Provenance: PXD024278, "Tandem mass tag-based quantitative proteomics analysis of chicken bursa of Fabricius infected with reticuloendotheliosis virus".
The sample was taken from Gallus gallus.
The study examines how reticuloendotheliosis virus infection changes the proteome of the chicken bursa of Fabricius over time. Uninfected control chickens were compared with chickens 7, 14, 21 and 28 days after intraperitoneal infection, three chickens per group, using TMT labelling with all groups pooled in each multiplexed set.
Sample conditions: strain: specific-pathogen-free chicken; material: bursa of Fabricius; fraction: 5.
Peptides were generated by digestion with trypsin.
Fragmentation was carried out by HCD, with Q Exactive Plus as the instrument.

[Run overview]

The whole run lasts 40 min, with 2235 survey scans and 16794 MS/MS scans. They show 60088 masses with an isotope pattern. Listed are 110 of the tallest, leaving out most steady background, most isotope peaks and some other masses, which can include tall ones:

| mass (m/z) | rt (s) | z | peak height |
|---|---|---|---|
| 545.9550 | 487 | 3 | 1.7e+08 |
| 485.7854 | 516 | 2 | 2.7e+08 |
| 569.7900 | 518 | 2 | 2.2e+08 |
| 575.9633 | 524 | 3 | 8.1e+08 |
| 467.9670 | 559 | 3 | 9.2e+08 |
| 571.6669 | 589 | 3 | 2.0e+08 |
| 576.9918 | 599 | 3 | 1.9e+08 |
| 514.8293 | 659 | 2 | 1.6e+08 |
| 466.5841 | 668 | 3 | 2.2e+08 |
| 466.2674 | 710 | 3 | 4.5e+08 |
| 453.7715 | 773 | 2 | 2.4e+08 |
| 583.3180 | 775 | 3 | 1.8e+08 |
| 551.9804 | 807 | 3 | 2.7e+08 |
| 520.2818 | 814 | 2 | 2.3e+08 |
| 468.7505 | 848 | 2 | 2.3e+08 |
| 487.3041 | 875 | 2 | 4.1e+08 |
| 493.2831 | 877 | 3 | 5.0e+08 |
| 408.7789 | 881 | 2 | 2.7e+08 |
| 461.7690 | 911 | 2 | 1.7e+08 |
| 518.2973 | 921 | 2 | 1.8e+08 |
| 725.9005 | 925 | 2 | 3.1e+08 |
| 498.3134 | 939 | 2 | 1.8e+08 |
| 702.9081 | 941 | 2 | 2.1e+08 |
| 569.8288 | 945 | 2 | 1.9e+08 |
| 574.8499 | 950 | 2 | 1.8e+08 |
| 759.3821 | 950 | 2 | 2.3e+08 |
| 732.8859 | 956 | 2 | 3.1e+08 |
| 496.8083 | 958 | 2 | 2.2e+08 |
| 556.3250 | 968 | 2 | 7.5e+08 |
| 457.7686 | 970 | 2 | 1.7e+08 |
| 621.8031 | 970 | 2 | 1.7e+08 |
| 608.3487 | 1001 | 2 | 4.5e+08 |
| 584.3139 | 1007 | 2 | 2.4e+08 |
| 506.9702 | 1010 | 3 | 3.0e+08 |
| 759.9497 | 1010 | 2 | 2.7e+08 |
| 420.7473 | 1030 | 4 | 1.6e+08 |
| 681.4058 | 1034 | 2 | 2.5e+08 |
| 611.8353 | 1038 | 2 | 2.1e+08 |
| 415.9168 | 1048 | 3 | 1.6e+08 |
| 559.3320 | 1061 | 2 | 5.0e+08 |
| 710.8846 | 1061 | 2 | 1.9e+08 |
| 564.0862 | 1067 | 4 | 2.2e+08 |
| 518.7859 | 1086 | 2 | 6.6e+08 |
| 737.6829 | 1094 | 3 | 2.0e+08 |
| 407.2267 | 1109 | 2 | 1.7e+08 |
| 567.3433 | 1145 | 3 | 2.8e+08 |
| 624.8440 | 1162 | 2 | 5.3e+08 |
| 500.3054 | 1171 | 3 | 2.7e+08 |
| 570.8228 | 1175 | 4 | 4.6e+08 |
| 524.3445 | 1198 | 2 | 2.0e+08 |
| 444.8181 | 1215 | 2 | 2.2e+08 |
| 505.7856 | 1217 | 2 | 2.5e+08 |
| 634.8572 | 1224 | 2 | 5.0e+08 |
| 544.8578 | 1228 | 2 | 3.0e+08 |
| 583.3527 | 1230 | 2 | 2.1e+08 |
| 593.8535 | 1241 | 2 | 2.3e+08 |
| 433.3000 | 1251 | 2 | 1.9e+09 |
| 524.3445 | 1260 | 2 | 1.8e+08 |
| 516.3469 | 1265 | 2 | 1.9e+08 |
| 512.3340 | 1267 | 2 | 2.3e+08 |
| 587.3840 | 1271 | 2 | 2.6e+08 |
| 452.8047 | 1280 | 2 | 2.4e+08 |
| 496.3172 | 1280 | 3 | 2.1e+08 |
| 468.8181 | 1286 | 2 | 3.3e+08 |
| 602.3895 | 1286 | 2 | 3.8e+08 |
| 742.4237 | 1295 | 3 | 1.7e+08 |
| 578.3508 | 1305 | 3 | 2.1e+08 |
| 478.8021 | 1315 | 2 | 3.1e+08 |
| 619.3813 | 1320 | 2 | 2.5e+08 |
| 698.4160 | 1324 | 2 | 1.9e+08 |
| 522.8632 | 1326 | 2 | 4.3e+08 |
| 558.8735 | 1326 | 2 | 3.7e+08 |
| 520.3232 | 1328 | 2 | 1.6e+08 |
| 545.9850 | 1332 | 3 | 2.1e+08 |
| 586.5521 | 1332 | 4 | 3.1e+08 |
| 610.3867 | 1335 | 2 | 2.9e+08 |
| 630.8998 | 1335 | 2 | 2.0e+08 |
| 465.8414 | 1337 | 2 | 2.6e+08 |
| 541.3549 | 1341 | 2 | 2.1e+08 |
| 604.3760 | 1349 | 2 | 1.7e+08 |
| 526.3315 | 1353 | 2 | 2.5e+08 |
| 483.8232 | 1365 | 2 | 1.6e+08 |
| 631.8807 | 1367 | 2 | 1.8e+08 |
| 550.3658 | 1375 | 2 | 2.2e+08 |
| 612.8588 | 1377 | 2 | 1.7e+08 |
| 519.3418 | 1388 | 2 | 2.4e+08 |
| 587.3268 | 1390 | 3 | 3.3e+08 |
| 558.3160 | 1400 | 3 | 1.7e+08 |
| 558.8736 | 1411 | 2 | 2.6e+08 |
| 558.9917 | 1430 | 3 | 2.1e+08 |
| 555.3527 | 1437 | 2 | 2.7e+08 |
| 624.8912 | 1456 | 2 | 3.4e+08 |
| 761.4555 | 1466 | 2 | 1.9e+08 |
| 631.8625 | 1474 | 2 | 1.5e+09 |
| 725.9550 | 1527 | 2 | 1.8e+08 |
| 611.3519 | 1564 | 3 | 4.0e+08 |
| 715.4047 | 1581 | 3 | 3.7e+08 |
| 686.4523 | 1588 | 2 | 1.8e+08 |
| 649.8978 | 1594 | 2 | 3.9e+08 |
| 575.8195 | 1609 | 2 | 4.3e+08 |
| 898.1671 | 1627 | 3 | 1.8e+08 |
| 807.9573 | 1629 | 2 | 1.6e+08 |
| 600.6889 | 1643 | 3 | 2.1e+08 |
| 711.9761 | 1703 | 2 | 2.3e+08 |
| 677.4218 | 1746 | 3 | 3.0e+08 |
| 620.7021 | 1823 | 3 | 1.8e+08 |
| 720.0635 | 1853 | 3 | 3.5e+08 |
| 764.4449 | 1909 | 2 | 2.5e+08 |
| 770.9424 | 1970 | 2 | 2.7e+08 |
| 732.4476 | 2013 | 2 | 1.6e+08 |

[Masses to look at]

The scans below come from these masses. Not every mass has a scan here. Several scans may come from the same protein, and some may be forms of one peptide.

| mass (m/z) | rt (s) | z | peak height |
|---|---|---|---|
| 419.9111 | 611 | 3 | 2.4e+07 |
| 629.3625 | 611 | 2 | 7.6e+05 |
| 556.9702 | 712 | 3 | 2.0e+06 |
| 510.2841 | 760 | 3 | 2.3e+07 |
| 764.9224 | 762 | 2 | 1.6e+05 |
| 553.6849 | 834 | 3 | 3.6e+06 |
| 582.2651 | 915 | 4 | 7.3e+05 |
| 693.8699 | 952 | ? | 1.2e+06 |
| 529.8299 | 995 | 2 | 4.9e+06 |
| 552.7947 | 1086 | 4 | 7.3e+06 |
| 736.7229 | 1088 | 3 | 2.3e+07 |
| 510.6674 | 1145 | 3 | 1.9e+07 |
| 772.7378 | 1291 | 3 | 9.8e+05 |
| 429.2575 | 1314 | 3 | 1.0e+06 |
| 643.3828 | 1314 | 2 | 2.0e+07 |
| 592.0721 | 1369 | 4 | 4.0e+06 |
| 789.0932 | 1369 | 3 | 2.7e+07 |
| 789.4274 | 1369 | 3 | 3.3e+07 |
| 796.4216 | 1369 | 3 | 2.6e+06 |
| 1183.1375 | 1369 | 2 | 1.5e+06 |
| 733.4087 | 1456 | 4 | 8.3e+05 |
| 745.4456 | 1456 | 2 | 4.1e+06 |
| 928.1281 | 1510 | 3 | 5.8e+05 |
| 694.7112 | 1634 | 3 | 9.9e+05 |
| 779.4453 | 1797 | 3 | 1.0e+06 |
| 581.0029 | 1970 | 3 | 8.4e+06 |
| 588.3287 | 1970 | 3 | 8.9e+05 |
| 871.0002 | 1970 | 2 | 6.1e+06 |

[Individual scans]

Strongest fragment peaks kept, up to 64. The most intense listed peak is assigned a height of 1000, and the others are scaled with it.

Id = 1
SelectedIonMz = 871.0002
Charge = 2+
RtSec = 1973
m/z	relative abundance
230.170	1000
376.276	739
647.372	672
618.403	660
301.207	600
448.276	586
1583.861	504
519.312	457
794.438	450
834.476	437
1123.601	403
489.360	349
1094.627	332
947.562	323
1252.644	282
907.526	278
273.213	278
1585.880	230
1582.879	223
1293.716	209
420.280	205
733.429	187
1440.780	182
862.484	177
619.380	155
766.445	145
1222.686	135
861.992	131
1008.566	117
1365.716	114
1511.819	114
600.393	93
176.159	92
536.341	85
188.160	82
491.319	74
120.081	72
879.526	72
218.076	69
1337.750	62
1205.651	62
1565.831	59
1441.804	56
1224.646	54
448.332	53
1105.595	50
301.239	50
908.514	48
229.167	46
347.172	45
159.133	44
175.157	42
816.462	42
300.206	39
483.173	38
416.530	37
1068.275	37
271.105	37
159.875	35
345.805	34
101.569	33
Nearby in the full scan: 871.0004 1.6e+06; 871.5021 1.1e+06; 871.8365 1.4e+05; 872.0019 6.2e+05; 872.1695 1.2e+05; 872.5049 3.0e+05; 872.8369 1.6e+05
Assignment: (tmt)-AFAQFLTDEIK(tmt)
Conf.: confident
Source protein: Complement component 1 Q subcomponent-binding protein, mitochondrial (C1QBP, A0A8V1AMS0)
Assigned peaks:
cleaved tag: 230.170
y1: 376.276
b4: 647.372
y3: 618.403
b1: 301.207
b2: 448.276
b3: 519.312
b5: 794.438
y5: 834.476
b8: 1123.601
y2: 489.360
y7: 1094.627
y6: 947.562
b9: 1252.644
b6: 907.526
a1: 273.213
y9: 1293.716
a2: 420.280
y4: 733.429
y10: 1440.780
precursor-NH3(2+): 862.484
a4: 619.380
a5: 766.445
y8: 1222.686
precursor-H2O(2+): 861.992
b7: 1008.566
b10: 1365.716
y3-H2O: 600.393
a3: 491.319
immonium F: 120.081
a6: 879.526
y8-NH3: 1205.651
a9: 1224.646
b8-H2O: 1105.595
internal FAQ: 347.172
y5-H2O: 816.462

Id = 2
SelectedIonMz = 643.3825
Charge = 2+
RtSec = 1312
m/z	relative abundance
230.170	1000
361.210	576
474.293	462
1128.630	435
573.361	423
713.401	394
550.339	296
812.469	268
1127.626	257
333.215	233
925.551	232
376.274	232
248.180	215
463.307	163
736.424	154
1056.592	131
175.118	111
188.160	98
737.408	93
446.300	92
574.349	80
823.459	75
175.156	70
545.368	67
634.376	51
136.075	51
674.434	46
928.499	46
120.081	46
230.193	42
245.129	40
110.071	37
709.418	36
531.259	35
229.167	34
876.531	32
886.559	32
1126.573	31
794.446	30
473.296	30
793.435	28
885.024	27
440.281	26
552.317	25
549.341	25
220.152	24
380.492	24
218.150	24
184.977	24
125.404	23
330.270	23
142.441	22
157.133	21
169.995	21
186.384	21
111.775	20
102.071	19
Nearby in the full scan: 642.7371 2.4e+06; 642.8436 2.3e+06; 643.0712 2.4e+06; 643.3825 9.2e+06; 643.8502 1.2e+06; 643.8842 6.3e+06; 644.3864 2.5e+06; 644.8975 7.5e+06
Assignment: (tmt)-MLVYSSK(tmt)
Conf.: confident
Source protein: Golgi reassembly stacking protein 2 (GORASP2, A0A8V0ZZQ2)
Assigned peaks:
cleaved tag: 230.170
b1: 361.210
b2: 474.293
b3: 573.361
y4: 713.401
y3: 550.339
y5: 812.469
a1: 333.215
y6: 925.551
y1: 376.274
y2: 463.307
b4: 736.424
a2: 446.300
b5: 823.459
a3: 545.368
precursor-H2O(2+): 634.376
immonium Y: 136.075

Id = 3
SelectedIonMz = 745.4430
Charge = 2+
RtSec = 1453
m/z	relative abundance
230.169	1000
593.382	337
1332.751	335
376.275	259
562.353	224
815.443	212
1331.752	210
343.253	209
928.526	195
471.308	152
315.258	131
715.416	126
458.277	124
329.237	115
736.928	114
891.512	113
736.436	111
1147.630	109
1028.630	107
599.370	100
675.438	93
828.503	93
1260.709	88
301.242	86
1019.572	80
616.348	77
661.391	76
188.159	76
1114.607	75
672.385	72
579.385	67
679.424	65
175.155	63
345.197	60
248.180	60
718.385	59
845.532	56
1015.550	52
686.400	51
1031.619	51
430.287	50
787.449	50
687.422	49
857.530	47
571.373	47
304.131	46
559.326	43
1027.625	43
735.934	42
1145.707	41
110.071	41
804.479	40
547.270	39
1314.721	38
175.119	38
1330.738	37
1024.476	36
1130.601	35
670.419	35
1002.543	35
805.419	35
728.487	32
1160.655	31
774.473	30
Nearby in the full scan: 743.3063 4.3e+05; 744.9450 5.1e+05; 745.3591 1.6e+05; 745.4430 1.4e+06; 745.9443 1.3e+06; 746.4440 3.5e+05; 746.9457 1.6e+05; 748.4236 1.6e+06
Assignment: (tmt)-LQQSEIWK(tmt)
Conf.: confident
Source protein: Heparan sulfate 2-O-sulfotransferase 1 (HS2ST1, Q76KB1)
Assigned peaks:
cleaved tag: 230.169
y1: 376.275
y2: 562.353
b5: 815.443
b1: 343.253
b6: 928.526
b2: 471.308
a1: 315.258
precursor-NH3(2+): 736.928
y5: 891.512
precursor-H2O(2+): 736.436
y7: 1147.630
b3: 599.370
y3: 675.438
y6: 1019.572
b7: 1114.607
b4: 686.400
y4-NH3: 787.449
a3: 571.373
y4: 804.479
y7-NH3: 1130.601
y6-NH3: 1002.543

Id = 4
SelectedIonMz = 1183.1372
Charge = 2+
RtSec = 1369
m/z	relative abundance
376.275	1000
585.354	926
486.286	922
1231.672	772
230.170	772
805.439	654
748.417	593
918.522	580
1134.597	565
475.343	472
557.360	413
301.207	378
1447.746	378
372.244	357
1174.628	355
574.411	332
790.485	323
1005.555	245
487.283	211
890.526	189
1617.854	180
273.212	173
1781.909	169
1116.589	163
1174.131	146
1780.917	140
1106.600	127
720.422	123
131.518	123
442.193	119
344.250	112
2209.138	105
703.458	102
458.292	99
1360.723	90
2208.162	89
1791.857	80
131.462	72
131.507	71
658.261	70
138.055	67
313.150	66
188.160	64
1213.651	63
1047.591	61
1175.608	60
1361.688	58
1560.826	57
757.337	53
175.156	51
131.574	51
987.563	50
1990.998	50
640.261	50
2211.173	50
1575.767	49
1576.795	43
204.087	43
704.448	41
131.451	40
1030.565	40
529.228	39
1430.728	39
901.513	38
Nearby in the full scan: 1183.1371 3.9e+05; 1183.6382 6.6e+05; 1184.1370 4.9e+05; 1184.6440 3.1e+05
Assignment: (tmt)-AANVYGISEPSQESEVVK(tmt)
Conf.: confident
Source protein: Myosin light chain kinase, smooth muscle (Mylk, P11799)
Assigned peaks:
y1: 376.275
b4: 585.354
b3: 486.286
cleaved tag: 230.170
b6: 805.439
b5: 748.417
b7: 918.522
b9: 1134.597
y2: 475.343
a4: 557.360
b1: 301.207
y11: 1447.746
b2: 372.244
precursor-NH3(2+): 1174.628
y3: 574.411
y5: 790.485
b8: 1005.555
a7: 890.526
y13: 1617.854
a1: 273.212
y14 iso1: 1781.909
b9-H2O: 1116.589
precursor-H2O(2+): 1174.131
y14: 1780.917
a9: 1106.600
a5: 720.422
internal EPSQ: 442.193
a2: 344.250
y4: 703.458
a3: 458.292
y10: 1360.723
b15: 1791.857
internal PSQ: 313.150
y7: 1047.591
y12: 1560.826
y7-NH3: 1030.565
internal PSQES: 529.228
y11-NH3: 1430.728

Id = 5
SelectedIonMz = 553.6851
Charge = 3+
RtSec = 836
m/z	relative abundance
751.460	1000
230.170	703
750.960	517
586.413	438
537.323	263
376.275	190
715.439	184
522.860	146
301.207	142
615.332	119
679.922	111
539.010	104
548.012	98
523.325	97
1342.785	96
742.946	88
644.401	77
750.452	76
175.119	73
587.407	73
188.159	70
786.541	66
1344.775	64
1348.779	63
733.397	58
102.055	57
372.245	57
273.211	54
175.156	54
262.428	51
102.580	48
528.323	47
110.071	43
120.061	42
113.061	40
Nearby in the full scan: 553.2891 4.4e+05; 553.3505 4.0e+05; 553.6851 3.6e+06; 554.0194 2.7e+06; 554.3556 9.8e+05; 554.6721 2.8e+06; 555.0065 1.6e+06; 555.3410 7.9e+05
Assignment: (tmt)-AANETK(tmt)PIK(tmt)
Conf.: confident
Source protein: threonine--tRNA ligase (TARSL2, A0A8V1A0B9)
Assigned peaks:
cleaved tag: 230.170
y3: 586.413
b6(2+): 537.323
y1: 376.275
y5(2+): 522.860
b1: 301.207
b4: 615.332
y8(2+): 679.922
precursor-NH3(3+): 548.012
y7(2+): 644.401
immonium E: 102.055
b2: 372.245
a1: 273.211
b6-H2O(2+): 528.323

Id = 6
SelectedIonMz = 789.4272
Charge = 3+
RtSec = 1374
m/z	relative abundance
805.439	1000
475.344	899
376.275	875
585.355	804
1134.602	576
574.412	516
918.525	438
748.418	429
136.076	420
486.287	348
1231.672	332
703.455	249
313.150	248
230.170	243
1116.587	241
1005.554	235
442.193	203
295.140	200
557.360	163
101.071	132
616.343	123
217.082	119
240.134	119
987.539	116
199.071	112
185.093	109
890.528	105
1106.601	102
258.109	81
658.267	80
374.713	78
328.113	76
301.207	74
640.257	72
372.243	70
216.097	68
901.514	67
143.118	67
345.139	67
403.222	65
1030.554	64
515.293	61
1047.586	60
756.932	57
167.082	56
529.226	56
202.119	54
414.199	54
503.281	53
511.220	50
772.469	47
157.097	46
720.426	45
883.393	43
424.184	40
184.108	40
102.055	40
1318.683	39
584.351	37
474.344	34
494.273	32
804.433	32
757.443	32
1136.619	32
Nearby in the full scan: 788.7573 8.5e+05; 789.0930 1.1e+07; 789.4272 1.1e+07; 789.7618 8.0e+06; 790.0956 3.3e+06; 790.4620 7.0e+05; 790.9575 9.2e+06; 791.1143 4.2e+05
Assignment: (tmt)-AANVYGISEPSQESEVVK(tmt) picked at isotope +1
Conf.: confident
Source protein: Myosin light chain kinase, smooth muscle (Mylk, P11799)
Assigned peaks:
b6: 805.439
y2: 475.344
y1: 376.275
b4: 585.355
b9: 1134.602
y3: 574.412
b7: 918.525
b5: 748.418
immonium Y: 136.076
b3: 486.287
y4: 703.455
internal PSQ: 313.150
cleaved tag: 230.170
b9-H2O: 1116.587
b8: 1005.554
internal EPSQ: 442.193
internal PSQ-H2O: 295.140
a4: 557.360
immonium Q: 101.071
y9(2+): 616.343
internal SE: 217.082
b8-H2O: 987.539
internal SE-H2O: 199.071
internal PS: 185.093
a7: 890.528
a9: 1106.601
internal QE: 258.109
internal PSQESE: 658.267
b1: 301.207
b2: 372.243
internal SQ: 216.097
internal SQE: 345.139
y7-NH3: 1030.554
y7-H2O(2+): 515.293
y7: 1047.586
internal PS-H2O: 167.082
internal PSQES: 529.226
y5-H2O: 772.469
internal PS-CO: 157.097
a5: 720.426
immonium E: 102.055
b11: 1318.683

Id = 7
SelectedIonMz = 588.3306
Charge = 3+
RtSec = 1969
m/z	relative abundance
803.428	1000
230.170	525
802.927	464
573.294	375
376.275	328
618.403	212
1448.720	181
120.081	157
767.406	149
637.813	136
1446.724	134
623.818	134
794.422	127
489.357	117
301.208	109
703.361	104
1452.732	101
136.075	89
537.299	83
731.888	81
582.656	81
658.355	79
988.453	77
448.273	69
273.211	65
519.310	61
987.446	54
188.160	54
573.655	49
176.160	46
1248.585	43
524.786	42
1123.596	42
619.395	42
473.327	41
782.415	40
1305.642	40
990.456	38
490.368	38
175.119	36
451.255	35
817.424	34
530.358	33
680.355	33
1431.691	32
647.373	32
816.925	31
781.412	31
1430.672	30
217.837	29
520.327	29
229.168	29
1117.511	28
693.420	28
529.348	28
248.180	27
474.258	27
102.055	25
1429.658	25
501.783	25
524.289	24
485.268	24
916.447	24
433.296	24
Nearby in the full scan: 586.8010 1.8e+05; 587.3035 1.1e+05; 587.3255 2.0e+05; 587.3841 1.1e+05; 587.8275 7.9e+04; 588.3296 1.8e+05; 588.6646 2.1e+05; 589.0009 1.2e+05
Compared with scan 1, the neutral mass is about 21.98 Da heavier. Recurring here: that scan's b1, b2, b3, b4, y1, y2 and y3.
Assignment: (tmt)-AFAQFLTDEIK(tmt) with a sodium ion in place of a proton (+21.982 Da) (unlocalised)
Conf.: probable
Source protein: Complement component 1 Q subcomponent-binding protein, mitochondrial (C1QBP, A0A8V1AMS0)
Assigned peaks:
cleaved tag: 230.170
y1: 376.275
y3: 618.403
immonium F: 120.081
y2: 489.357
b1: 301.208
y10(2+): 731.888
precursor-NH3(3+): 582.656
y9(2+): 658.355
b2: 448.273
a1: 273.211
b3: 519.310
b4: 647.373
immonium E: 102.055
y6(2+): 485.268

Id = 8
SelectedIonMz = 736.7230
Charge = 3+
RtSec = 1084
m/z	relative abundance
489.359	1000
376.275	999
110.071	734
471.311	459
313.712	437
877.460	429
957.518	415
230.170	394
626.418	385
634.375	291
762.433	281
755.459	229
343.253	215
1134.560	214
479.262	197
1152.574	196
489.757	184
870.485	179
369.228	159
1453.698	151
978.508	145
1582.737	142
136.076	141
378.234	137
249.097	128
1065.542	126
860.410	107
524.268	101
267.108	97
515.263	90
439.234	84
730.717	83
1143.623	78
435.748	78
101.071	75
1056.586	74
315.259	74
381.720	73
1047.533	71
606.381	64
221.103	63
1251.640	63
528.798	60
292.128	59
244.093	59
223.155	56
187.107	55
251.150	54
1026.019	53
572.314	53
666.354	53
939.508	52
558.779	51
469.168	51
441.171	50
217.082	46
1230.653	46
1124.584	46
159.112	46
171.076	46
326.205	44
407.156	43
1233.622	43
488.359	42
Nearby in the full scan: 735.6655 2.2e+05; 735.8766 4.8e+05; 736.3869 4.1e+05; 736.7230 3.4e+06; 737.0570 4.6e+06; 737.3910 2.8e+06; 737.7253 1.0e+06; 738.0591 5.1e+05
Assignment: (tmt)-LQYQDTSSVSDEHLK(tmt)
Conf.: confident
Source protein: phosphatidylinositol-3,4,5-trisphosphate 5-phosphatase (INPP5D, A0A8V0ZTL7)
Assigned peaks:
y2: 489.359
y1: 376.275
immonium H: 110.071
b2: 471.311
y3(2+): 313.712
b5: 877.460
y6: 957.518
cleaved tag: 230.170
y3: 626.418
b3: 634.375
b4: 762.433
y4: 755.459
b1: 343.253
b8-H2O: 1134.560
y6(2+): 479.262
b8: 1152.574
y5: 870.485
y4-H2O(2+): 369.228
b11: 1453.698
b6: 978.508
b12: 1582.737
immonium Y: 136.076
y4(2+): 378.234
internal EH-H2O: 249.097
b7: 1065.542
b13(2+): 860.410
internal EH: 267.108
precursor-H2O(3+): 730.717
y8: 1143.623
y5(2+): 435.748
immonium Q: 101.071
y7: 1056.586
a1: 315.259
b7-H2O: 1047.533
a3: 606.381
b9: 1251.640
y7(2+): 528.798
internal QY: 292.128
internal QD: 244.093
internal HL-CO: 223.155
internal SV: 187.107
internal HL: 251.150
y8(2+): 572.314
y10(2+): 666.354
y6-H2O: 939.508
internal SDEH: 469.168
internal DT: 217.082
y9: 1230.653
internal SV-CO: 159.112
internal YQD: 407.156
b9-H2O: 1233.622

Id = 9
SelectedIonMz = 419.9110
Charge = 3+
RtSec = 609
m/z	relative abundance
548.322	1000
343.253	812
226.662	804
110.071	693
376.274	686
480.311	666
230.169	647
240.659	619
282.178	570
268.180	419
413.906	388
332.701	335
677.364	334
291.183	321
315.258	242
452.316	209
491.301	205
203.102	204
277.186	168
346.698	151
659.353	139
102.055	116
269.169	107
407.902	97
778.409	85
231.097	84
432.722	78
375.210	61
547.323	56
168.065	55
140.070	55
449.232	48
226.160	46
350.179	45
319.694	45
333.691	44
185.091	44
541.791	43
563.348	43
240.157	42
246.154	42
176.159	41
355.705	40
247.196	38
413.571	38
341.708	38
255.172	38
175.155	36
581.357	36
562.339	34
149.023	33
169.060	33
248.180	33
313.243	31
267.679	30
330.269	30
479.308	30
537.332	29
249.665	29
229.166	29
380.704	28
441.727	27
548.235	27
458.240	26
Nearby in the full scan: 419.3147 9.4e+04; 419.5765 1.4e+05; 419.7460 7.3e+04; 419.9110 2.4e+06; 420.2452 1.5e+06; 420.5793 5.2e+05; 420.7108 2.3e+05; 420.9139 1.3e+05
Assignment: (tmt)-IHTEGDK(tmt)
Conf.: possible
Competing matches: (tmt)-LHTEGDK(tmt) [possible]
The sequence fits with Ile and with Leu.
Source protein: Complement component 1 Q subcomponent-binding protein, mitochondrial (C1QBP, A0A8V1AMS0)
Assigned peaks for the leading candidate:
y3: 548.322
b1: 343.253
immonium H: 110.071
y1: 376.274
b2: 480.311
cleaved tag: 230.169
b2(2+): 240.659
b3-H2O(2+): 282.178
precursor-H2O(3+): 413.906
y4: 677.364
b3(2+): 291.183
a1: 315.258
a2: 452.316
y2: 491.301
internal TE-CO: 203.102
b4-H2O(2+): 346.698
y4-H2O: 659.353
immonium E: 102.055
y5: 778.409
internal TE: 231.097
b6-H2O(2+): 432.722
b5-H2O(2+): 375.210
y6-H2O(2+): 449.232
b3-H2O: 563.348
y2(2+): 246.154
b4(2+): 355.705
b3: 581.357
y5-H2O(2+): 380.704
b6(2+): 441.727
y6(2+): 458.240

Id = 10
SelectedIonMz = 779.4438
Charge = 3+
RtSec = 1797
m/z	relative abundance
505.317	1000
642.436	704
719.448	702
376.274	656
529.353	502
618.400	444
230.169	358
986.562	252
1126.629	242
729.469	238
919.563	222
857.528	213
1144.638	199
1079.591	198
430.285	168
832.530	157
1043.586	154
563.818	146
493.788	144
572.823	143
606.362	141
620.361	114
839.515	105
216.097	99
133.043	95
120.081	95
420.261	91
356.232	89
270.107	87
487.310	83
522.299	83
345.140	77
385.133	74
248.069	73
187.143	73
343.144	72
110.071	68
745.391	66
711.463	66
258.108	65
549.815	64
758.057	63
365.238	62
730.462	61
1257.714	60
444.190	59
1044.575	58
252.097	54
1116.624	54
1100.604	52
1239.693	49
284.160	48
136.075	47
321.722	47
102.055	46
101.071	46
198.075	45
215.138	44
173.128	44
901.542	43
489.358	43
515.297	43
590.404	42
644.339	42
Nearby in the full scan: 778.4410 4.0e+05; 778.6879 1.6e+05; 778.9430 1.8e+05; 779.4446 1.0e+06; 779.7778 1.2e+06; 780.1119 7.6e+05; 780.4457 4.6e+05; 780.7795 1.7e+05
Assignment: (tmt)-SIVISQEGTLC(cam)SLTIEK(tmt)
Conf.: confident
Source protein: Myosin light chain kinase, smooth muscle (Mylk, P11799)
Assigned peaks:
y2: 505.317
b4: 642.436
y4: 719.448
y1: 376.274
b3: 529.353
y3: 618.400
cleaved tag: 230.169
b7: 986.562
b9-H2O: 1126.629
b5: 729.469
y6: 919.563
b6: 857.528
b9: 1144.638
y7: 1079.591
b2: 430.285
y5: 832.530
b8: 1043.586
b6-H2O: 839.515
internal SQ: 216.097
immonium C(cam): 133.043
y2-H2O: 487.310
internal SQE: 345.140
internal C(cam)S: 248.069
internal TL-CO: 187.143
b5-H2O: 711.463
internal QE: 258.108
b10: 1257.714
immonium E: 102.055
immonium Q: 101.071
internal TL: 215.138
Probable co-eluting peptide: (tmt)-GDLETLQPGDDVEFTIK(tmt), 3+, precursor 779.09. Ions: y2 489.358, b3 515.297, y3 590.404, b4 644.339, b5 745.391

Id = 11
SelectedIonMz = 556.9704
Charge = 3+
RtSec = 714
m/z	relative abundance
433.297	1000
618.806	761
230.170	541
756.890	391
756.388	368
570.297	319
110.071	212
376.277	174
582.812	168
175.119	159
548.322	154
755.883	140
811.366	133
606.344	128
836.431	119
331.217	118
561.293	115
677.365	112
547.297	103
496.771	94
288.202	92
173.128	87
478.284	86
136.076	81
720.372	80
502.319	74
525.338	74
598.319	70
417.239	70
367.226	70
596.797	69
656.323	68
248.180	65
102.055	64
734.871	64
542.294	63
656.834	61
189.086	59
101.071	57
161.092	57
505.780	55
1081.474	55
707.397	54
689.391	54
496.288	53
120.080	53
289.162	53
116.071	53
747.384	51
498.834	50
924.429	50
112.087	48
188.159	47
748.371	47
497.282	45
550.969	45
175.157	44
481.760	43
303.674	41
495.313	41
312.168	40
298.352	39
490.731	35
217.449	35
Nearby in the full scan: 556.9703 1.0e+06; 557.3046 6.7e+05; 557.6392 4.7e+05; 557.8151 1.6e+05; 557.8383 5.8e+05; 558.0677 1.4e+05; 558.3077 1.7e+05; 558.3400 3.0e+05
Assignment: (tmt)-TFQTEREN(deam)GK(tmt)
Conf.: confident
Source protein: WD repeat-containing protein 18 (WDR18, A0A8V1AC74)
Assigned peaks:
y2: 433.297
b8(2+): 618.806
cleaved tag: 230.170
y1: 376.277
y3: 548.322
b3: 606.344
b5: 836.431
b1: 331.217
b7(2+): 561.293
y4: 677.365
b6(2+): 496.771
b2: 478.284
y5(2+): 417.239
immonium E: 102.055
immonium Q: 101.071
b4: 707.397
b4-H2O: 689.391
immonium F: 120.080
immonium R-NH3: 112.087
precursor-H2O(3+): 550.969
y6(2+): 481.760

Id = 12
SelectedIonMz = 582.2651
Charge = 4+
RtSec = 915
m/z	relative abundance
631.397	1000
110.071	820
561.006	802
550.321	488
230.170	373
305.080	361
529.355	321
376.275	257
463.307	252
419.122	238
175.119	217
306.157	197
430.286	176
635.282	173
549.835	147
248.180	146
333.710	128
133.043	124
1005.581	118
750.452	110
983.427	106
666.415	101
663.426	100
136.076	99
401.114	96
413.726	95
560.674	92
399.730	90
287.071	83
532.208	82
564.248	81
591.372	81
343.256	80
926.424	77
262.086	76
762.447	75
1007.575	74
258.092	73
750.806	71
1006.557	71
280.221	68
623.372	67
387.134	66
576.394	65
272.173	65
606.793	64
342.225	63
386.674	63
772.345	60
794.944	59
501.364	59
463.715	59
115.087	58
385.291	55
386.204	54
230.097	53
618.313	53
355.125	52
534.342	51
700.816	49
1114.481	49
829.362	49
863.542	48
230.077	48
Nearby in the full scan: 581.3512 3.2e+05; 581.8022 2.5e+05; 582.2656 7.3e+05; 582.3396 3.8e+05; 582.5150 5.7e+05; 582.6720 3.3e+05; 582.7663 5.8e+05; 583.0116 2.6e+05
Assignment: (tmt)-LSVHC(cam)PC(cam)EMGPGHAEEMR
Conf.: confident
Source protein: Transforming growth factor beta (B9D2, A0A8V0Y611)
Assigned peaks:
immonium H: 110.071
cleaved tag: 230.170
b3: 529.355
y1: 175.119
y2: 306.157
b2: 430.286
y5: 635.282
b4(2+): 333.710
immonium C(cam): 133.043
y9: 983.427
b4: 666.415
b5(2+): 413.726
y4: 564.248
b1: 343.256
y8: 926.424
y13(2+): 750.806
internal PC(cam)E: 387.134
b8(2+): 606.793
y6(2+): 386.674
y6: 772.345
a3: 501.364
y8(2+): 463.715
b10(2+): 700.816
y10: 1114.481
y7: 829.362

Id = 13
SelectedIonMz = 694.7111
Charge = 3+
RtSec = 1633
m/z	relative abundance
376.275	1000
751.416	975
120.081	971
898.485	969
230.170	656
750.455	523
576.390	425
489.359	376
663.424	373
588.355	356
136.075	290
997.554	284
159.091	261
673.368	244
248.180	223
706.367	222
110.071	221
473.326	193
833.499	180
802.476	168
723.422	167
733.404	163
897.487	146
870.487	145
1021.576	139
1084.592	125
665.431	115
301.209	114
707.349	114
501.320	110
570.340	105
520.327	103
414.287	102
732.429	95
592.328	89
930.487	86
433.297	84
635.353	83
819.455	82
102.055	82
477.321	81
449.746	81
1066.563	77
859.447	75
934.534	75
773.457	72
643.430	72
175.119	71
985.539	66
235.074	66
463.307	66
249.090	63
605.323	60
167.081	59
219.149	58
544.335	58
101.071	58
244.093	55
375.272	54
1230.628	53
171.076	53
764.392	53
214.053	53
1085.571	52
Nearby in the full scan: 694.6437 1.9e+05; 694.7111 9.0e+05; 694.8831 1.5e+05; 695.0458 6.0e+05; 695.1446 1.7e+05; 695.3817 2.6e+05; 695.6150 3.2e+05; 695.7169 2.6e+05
Assignment: (tmt)-AISSYFVSTM(ox)SSSIK(tmt)
Conf.: confident
Source protein: Core histone macro-H2A.1 (MACROH2A1, O93327)
Assigned peaks:
y1: 376.275
b5: 751.416
immonium F: 120.081
b6: 898.485
cleaved tag: 230.170
y5: 750.455
y3: 576.390
y2: 489.359
y4: 663.424
b4: 588.355
immonium Y: 136.075
b7: 997.554
a3: 473.326
a5: 723.422
b5-H2O: 733.404
y6: 897.487
a6: 870.487
y8-CH4SO: 1021.576
b8: 1084.592
b1: 301.209
b3: 501.320
b4-H2O: 570.340
b2: 414.287
y7-CH4SO: 934.534
internal M(ox)S: 235.074
internal TM(ox): 249.090
y8: 1085.571
Probable co-eluting peptide: (tmt)-SINEWAAQTTDGK(tmt)LPEVTK(tmt), 4+, precursor 694.64. Ions: y2 477.321, b4 673.368, b5 859.447, b6 930.487, b9 1230.628

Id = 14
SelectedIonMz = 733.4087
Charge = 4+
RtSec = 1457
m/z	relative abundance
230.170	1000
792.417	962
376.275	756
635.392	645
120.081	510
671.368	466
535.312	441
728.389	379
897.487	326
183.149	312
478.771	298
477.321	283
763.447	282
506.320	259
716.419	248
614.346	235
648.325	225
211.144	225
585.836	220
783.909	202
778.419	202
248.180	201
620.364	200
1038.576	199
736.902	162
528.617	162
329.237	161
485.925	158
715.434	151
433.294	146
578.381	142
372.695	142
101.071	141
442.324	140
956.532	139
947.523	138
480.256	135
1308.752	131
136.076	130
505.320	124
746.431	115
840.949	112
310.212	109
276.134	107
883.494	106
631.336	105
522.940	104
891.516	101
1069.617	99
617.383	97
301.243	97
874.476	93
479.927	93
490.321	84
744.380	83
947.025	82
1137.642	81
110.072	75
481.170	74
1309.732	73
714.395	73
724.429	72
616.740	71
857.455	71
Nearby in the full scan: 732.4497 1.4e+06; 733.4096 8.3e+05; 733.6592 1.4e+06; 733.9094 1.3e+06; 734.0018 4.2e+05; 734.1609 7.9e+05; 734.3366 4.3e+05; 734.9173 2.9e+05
Assignment: (tmt)-RNEDLVITGNNQPIVFQQGTTK(tmt)
Conf.: confident
Source protein: Beta-sarcoglycan (SGCB, Q5ZJR7)
Assigned peaks:
cleaved tag: 230.170
b12(2+): 792.417
y1: 376.275
y4: 635.392
immonium F: 120.081
b10(2+): 671.368
b7(2+): 535.312
b11(2+): 728.389
b14(2+): 897.487
internal PI-CO: 183.149
b6(2+): 478.771
y2: 477.321
y5: 763.447
b9(2+): 614.346
internal PI: 211.144
b8(2+): 585.836
b12-NH3(2+): 783.909
y7: 1038.576
b4(2+): 372.695
immonium Q: 101.071
b6: 956.532
b15(2+) iso1: 947.523
b13(2+): 840.949
internal PIV: 310.212
internal FQ: 276.134
y6: 891.516
b7: 1069.617
y4-H2O: 617.383
y6-NH3: 874.476
b4: 744.380
b15(2+): 947.025
y8: 1137.642

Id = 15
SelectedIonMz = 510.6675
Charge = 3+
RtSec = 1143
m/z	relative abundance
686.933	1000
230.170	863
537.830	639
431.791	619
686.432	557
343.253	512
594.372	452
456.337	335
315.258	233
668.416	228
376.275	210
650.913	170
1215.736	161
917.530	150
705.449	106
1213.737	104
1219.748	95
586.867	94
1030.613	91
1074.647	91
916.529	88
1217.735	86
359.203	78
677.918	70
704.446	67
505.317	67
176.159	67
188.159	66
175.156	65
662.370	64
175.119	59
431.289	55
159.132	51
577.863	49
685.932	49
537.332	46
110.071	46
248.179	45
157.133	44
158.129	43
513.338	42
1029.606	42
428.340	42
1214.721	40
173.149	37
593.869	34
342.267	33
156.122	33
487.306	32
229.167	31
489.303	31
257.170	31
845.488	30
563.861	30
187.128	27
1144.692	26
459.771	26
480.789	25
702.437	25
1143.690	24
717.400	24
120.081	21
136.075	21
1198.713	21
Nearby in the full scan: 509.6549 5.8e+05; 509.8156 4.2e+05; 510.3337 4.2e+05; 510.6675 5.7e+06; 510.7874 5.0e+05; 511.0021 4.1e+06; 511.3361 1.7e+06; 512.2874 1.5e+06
Assignment: (tmt)-ILPDK(tmt)EK(tmt)
Conf.: confident
Source protein: phosphatidylinositol-3,4,5-trisphosphate 5-phosphatase (INPP5D, A0A8V0ZTL7)
Assigned peaks:
cleaved tag: 230.170
y5(2+): 537.830
y3(2+): 431.791
b1: 343.253
y6(2+): 594.372
b2: 456.337
a1: 315.258
b4: 668.416
y1: 376.275
y5: 1074.647
y2: 505.317
b6(2+): 577.863
b5(2+): 513.338
a2: 428.340
y2-H2O: 487.306
y4(2+): 489.303
y4-NH3(2+): 480.789

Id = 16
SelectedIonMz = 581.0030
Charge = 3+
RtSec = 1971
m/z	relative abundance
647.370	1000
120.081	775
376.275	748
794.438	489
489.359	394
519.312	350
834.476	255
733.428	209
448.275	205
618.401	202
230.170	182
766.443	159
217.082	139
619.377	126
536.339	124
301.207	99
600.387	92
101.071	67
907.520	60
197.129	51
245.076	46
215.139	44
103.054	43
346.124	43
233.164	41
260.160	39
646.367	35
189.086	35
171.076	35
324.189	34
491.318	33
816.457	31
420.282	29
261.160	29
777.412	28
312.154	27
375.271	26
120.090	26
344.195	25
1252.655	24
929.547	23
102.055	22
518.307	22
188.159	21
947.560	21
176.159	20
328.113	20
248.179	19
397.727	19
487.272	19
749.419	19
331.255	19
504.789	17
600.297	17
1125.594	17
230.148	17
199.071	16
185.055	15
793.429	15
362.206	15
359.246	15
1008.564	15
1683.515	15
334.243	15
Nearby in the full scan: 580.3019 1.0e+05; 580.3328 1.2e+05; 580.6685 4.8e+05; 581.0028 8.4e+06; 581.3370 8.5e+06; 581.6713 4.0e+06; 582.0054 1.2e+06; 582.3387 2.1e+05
Same neutral mass as scan 1, at another charge and at about the same time. Recurring here: scan 1's b6, b7, y1, y2, y3, y4, y5 and y6.
Assignment: (tmt)-AFAQFLTDEIK(tmt)
Conf.: confident
Source protein: Complement component 1 Q subcomponent-binding protein, mitochondrial (C1QBP, A0A8V1AMS0)
Assigned peaks:
b4: 647.370
immonium F: 120.081
y1: 376.275
b5: 794.438
y2: 489.359
b3: 519.312
y5: 834.476
y4: 733.428
b2: 448.275
y3: 618.401
cleaved tag: 230.170
a5: 766.443
internal TD: 217.082
a4: 619.377
b1: 301.207
y3-H2O: 600.387
immonium Q: 101.071
b6: 907.520
internal LT-H2O: 197.129
internal DE: 245.076
internal LT: 215.139
internal TDE: 346.124
internal FL-CO: 233.164
internal TD-CO: 189.086
a3: 491.318
a2: 420.282
internal FL: 261.160
b5-NH3: 777.412
internal FLT-H2O: 344.195
y6-H2O: 929.547
immonium E: 102.055
y6: 947.560
internal TDE-H2O: 328.113
internal TD-H2O: 199.071
internal FLT: 362.206
y1-NH3: 359.246
b7: 1008.564

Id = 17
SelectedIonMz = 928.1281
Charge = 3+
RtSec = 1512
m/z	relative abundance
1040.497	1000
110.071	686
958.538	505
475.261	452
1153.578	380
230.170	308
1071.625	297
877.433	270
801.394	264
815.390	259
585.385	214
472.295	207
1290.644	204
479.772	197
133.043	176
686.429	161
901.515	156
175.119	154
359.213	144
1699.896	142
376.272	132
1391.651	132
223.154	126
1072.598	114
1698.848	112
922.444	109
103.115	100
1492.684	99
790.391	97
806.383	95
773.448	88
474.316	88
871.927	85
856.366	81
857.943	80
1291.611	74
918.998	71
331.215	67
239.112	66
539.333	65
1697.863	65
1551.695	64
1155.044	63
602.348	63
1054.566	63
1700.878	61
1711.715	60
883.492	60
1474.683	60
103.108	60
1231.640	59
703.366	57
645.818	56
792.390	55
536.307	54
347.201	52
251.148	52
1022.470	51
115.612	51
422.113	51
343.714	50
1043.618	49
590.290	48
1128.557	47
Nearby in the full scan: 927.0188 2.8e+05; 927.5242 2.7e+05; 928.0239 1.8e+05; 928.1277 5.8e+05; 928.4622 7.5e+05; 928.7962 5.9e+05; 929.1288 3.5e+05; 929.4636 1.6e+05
Assignment: (tmt)-ELLTSQGIC(cam)C(cam)THIYSSLDQTAR
Conf.: confident
Source protein: ATP-dependent RNA helicase DDX54 (DDX54, A0A8V0ZFN9)
Assigned peaks:
y9: 1040.497
immonium H: 110.071
b7: 958.538
y4: 475.261
y10: 1153.578
cleaved tag: 230.170
b8: 1071.625
y8: 877.433
b12(2+): 815.390
b3: 585.385
b2: 472.295
y11: 1290.644
immonium C(cam): 133.043
b4: 686.429
b6: 901.515
y1: 175.119
b1: 359.213
internal HI-CO: 223.154
precursor-NH3(3+): 922.444
y7: 790.391
b12-H2O(2+): 806.383
b5: 773.448
b13(2+): 871.927
y14(2+): 856.366
a1: 331.215
internal TH: 239.112
y13: 1551.695
b6-H2O: 883.492
b9: 1231.640
y6: 703.366
y11(2+): 645.818
y3: 347.201
internal HI: 251.148
y9-H2O: 1022.470
internal C(cam)C(cam)T: 422.113
a8: 1043.618
y5: 590.290

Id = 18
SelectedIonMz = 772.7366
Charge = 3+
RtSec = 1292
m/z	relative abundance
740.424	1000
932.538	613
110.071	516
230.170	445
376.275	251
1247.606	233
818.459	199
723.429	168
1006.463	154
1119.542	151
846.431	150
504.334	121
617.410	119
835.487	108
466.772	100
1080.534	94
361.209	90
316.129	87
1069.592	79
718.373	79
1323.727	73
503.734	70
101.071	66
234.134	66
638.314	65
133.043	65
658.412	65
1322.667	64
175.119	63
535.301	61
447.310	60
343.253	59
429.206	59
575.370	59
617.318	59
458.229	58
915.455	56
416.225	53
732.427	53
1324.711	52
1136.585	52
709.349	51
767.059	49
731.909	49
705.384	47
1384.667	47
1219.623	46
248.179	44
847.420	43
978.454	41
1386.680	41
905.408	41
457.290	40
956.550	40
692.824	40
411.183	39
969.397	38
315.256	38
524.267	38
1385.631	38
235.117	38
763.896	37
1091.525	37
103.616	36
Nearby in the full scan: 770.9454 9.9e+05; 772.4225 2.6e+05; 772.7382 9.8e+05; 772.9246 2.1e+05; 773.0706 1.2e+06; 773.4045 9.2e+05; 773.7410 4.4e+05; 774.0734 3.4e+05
Assignment: (tmt)-LNC(cam)TQC(cam)LQHPW(diox)LQK(tmt)
Conf.: probable
Source protein: Myosin light chain kinase, smooth muscle (Mylk, P11799)
Assigned peaks:
y5: 932.538
immonium H: 110.071
cleaved tag: 230.170
y1: 376.275
b8: 1247.606
y4-NH3: 818.459
b6: 1006.463
b7: 1119.542
b5: 846.431
y2: 504.334
y3: 617.410
y4: 835.487
y5(2+): 466.772
internal PW(diox): 316.129
y6: 1069.592
b4: 718.373
immonium Q: 101.071
immonium C(cam): 133.043
y6(2+): 535.301
b1: 343.253
b3: 617.318
precursor-NH3(3+): 767.059
b9: 1384.667
b2: 457.290
b9(2+): 692.824
a1: 315.256
internal HP: 235.117

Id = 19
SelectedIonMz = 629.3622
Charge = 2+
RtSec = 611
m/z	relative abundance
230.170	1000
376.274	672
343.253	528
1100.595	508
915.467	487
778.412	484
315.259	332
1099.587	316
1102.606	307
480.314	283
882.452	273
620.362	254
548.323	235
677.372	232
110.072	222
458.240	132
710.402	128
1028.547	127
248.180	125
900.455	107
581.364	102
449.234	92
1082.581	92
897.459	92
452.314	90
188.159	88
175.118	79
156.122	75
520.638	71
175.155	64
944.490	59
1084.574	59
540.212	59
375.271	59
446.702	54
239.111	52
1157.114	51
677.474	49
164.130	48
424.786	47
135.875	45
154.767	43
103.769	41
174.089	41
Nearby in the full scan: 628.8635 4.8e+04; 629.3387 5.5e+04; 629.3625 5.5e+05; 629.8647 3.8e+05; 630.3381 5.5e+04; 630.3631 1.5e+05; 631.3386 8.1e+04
Assignment: (tmt)-IHTEGDK(tmt)
Conf.: possible
Competing matches: (tmt)-LHTEGDK(tmt) [possible]
The sequence fits with Ile and with Leu.
Source protein: Complement component 1 Q subcomponent-binding protein, mitochondrial (C1QBP, A0A8V1AMS0)
Assigned peaks for the leading candidate:
cleaved tag: 230.170
y1: 376.274
b1: 343.253
y6: 915.467
y5: 778.412
a1: 315.259
b2: 480.314
b6: 882.452
precursor-H2O(2+): 620.362
y3: 548.323
y4: 677.372
immonium H: 110.072
y6(2+): 458.240
b4: 710.402
b3: 581.364
y6-H2O(2+): 449.234
y6-H2O: 897.459
a2: 452.314
internal HT: 239.111

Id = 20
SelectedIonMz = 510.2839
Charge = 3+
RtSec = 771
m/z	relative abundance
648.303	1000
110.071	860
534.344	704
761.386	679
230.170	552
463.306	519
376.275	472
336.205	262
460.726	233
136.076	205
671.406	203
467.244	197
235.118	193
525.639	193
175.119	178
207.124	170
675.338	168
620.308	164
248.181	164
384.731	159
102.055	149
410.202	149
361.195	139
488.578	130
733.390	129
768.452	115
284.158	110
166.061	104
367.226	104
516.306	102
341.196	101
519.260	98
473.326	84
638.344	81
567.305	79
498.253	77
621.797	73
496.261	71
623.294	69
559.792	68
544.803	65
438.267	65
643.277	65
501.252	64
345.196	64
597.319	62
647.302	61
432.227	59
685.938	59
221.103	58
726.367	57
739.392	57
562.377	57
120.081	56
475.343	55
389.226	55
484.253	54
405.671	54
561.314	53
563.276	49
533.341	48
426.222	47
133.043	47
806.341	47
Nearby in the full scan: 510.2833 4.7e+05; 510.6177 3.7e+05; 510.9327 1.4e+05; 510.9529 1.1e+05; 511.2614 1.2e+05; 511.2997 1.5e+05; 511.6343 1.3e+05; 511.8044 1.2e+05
Assignment: (tmt)-DSSELPHASK(tmt)
Conf.: confident
Source protein: phosphatidylinositol-3,4,5-trisphosphate 5-phosphatase (INPP5D, A0A8V0ZTL7)
Assigned peaks:
b4: 648.303
immonium H: 110.071
y3: 534.344
b5: 761.386
cleaved tag: 230.170
y2: 463.306
y1: 376.275
y4(2+): 336.205
y4: 671.406
internal PH: 235.118
internal PH-CO: 207.124
a4: 620.308
y5(2+): 384.731
immonium E: 102.055
a5: 733.390
y5: 768.452
b3: 519.260
b7(2+): 498.253
b3-H2O: 501.252
b1: 345.196
b2: 432.227

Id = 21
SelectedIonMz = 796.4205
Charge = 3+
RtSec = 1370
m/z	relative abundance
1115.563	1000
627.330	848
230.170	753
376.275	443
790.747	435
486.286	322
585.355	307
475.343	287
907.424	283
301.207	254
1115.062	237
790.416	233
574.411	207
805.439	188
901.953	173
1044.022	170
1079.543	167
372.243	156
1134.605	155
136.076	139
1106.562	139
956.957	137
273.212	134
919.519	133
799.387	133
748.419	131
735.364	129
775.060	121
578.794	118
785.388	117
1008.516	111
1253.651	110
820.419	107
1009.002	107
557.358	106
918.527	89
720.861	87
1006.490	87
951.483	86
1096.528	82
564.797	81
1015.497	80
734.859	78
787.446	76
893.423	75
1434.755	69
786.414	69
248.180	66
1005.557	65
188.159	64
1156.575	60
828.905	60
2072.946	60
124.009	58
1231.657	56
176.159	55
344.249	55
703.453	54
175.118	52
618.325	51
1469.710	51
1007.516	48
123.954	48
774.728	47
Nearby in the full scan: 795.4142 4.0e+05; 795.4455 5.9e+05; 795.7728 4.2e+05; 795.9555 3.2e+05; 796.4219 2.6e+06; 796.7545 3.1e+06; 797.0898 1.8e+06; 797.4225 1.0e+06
Assignment: not identified

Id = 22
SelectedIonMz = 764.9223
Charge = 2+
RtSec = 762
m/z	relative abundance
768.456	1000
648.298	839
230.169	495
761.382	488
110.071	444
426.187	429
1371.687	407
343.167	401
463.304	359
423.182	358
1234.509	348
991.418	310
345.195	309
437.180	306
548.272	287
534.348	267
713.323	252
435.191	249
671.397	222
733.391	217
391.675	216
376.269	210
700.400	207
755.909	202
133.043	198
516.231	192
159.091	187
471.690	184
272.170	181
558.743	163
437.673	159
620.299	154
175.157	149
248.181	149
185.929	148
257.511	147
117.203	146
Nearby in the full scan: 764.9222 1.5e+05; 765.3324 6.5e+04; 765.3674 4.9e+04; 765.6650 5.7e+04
The same neutral mass as scan 20, in a different charge state and at about the same time. The peaks in common include scan 20's b1, b4, b5, y1, y2, y3, y4 and y5.
Assignment: (tmt)-DSSELPHASK(tmt)
Conf.: confident
Source protein: phosphatidylinositol-3,4,5-trisphosphate 5-phosphatase (INPP5D, A0A8V0ZTL7)
Assigned peaks:
y5: 768.456
b4: 648.298
cleaved tag: 230.169
b5: 761.382
immonium H: 110.071
y2: 463.304
b1: 345.195
y3: 534.348
y4: 671.397
a5: 733.391
y1: 376.269
precursor-H2O(2+): 755.909
a4: 620.299

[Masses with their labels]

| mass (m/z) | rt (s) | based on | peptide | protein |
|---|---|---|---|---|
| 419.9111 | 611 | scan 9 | (tmt)-IHTEGDK(tmt) (I or L uncertain) | C1QBP |
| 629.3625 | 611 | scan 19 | (tmt)-IHTEGDK(tmt) (I or L uncertain) | C1QBP |
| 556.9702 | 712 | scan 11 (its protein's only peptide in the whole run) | (tmt)-TFQTEREN(deam)GK(tmt) | WDR18 (rests on one peptide) |
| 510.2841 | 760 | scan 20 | (tmt)-DSSELPHASK(tmt) | INPP5D |
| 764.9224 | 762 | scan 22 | (tmt)-DSSELPHASK(tmt) | INPP5D |
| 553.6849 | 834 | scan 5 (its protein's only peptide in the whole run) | (tmt)-AANETK(tmt)PIK(tmt) | TARSL2 (rests on one peptide) |
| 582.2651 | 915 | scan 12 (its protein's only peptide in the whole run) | (tmt)-LSVHC(cam)PC(cam)EMGPGHAEEMR | B9D2 (rests on one peptide) |
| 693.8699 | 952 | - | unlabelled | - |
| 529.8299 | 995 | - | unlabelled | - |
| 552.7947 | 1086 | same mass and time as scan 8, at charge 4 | (tmt)-LQYQDTSSVSDEHLK(tmt) | INPP5D |
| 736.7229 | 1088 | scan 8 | (tmt)-LQYQDTSSVSDEHLK(tmt) | INPP5D |
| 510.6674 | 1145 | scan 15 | (tmt)-ILPDK(tmt)EK(tmt) | INPP5D |
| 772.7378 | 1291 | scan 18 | (tmt)-LNC(cam)TQC(cam)LQHPW(diox)LQK(tmt) | Mylk |
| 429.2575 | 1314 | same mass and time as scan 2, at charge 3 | (tmt)-MLVYSSK(tmt) | GORASP2 |
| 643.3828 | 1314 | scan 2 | (tmt)-MLVYSSK(tmt) | GORASP2 |
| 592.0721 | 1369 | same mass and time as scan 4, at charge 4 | (tmt)-AANVYGISEPSQESEVVK(tmt) | Mylk |
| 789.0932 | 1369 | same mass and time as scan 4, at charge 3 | (tmt)-AANVYGISEPSQESEVVK(tmt) | Mylk |
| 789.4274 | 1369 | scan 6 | (tmt)-AANVYGISEPSQESEVVK(tmt) picked at isotope +1 | Mylk |
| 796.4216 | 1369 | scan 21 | unlabelled | - |
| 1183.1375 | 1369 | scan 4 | (tmt)-AANVYGISEPSQESEVVK(tmt) | Mylk |
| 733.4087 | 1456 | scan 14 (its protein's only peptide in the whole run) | (tmt)-RNEDLVITGNNQPIVFQQGTTK(tmt) | SGCB (rests on one peptide) |
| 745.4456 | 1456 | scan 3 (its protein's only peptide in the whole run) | (tmt)-LQQSEIWK(tmt) | HS2ST1 (rests on one peptide) |
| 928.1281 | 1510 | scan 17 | (tmt)-ELLTSQGIC(cam)C(cam)THIYSSLDQTAR | DDX54 |
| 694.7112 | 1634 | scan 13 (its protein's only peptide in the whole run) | (tmt)-AISSYFVSTM(ox)SSSIK(tmt) | MACROH2A1 (rests on one peptide) |
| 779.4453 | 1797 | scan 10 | (tmt)-SIVISQEGTLC(cam)SLTIEK(tmt) | Mylk |
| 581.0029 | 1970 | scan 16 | (tmt)-AFAQFLTDEIK(tmt) | C1QBP |
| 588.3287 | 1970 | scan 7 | (tmt)-AFAQFLTDEIK(tmt) plus a sodium ion in place of a proton (+21.982 Da), site not determined | C1QBP |
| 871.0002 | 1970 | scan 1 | (tmt)-AFAQFLTDEIK(tmt) | C1QBP |

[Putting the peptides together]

- Scans 1, 7, 9, 16 and 19: 2 peptides of Complement component 1 Q subcomponent-binding protein, mitochondrial (C1QBP, A0A8V1AMS0). These scans cover residues 72-89 of its 278 residues.
- Scans 4, 6, 10 and 18: 3 peptides of Myosin light chain kinase, smooth muscle (Mylk, P11799). These scans cover residues 1129-1145, 1393-1410 and 1697-1710 of its 1906 residues.
- Scans 8, 15, 20 and 22: 3 peptides of phosphatidylinositol-3,4,5-trisphosphate 5-phosphatase (INPP5D, A0A8V0ZTL7). These scans cover residues 55-61, 167-181 and 1191-1200 of its 1214 residues.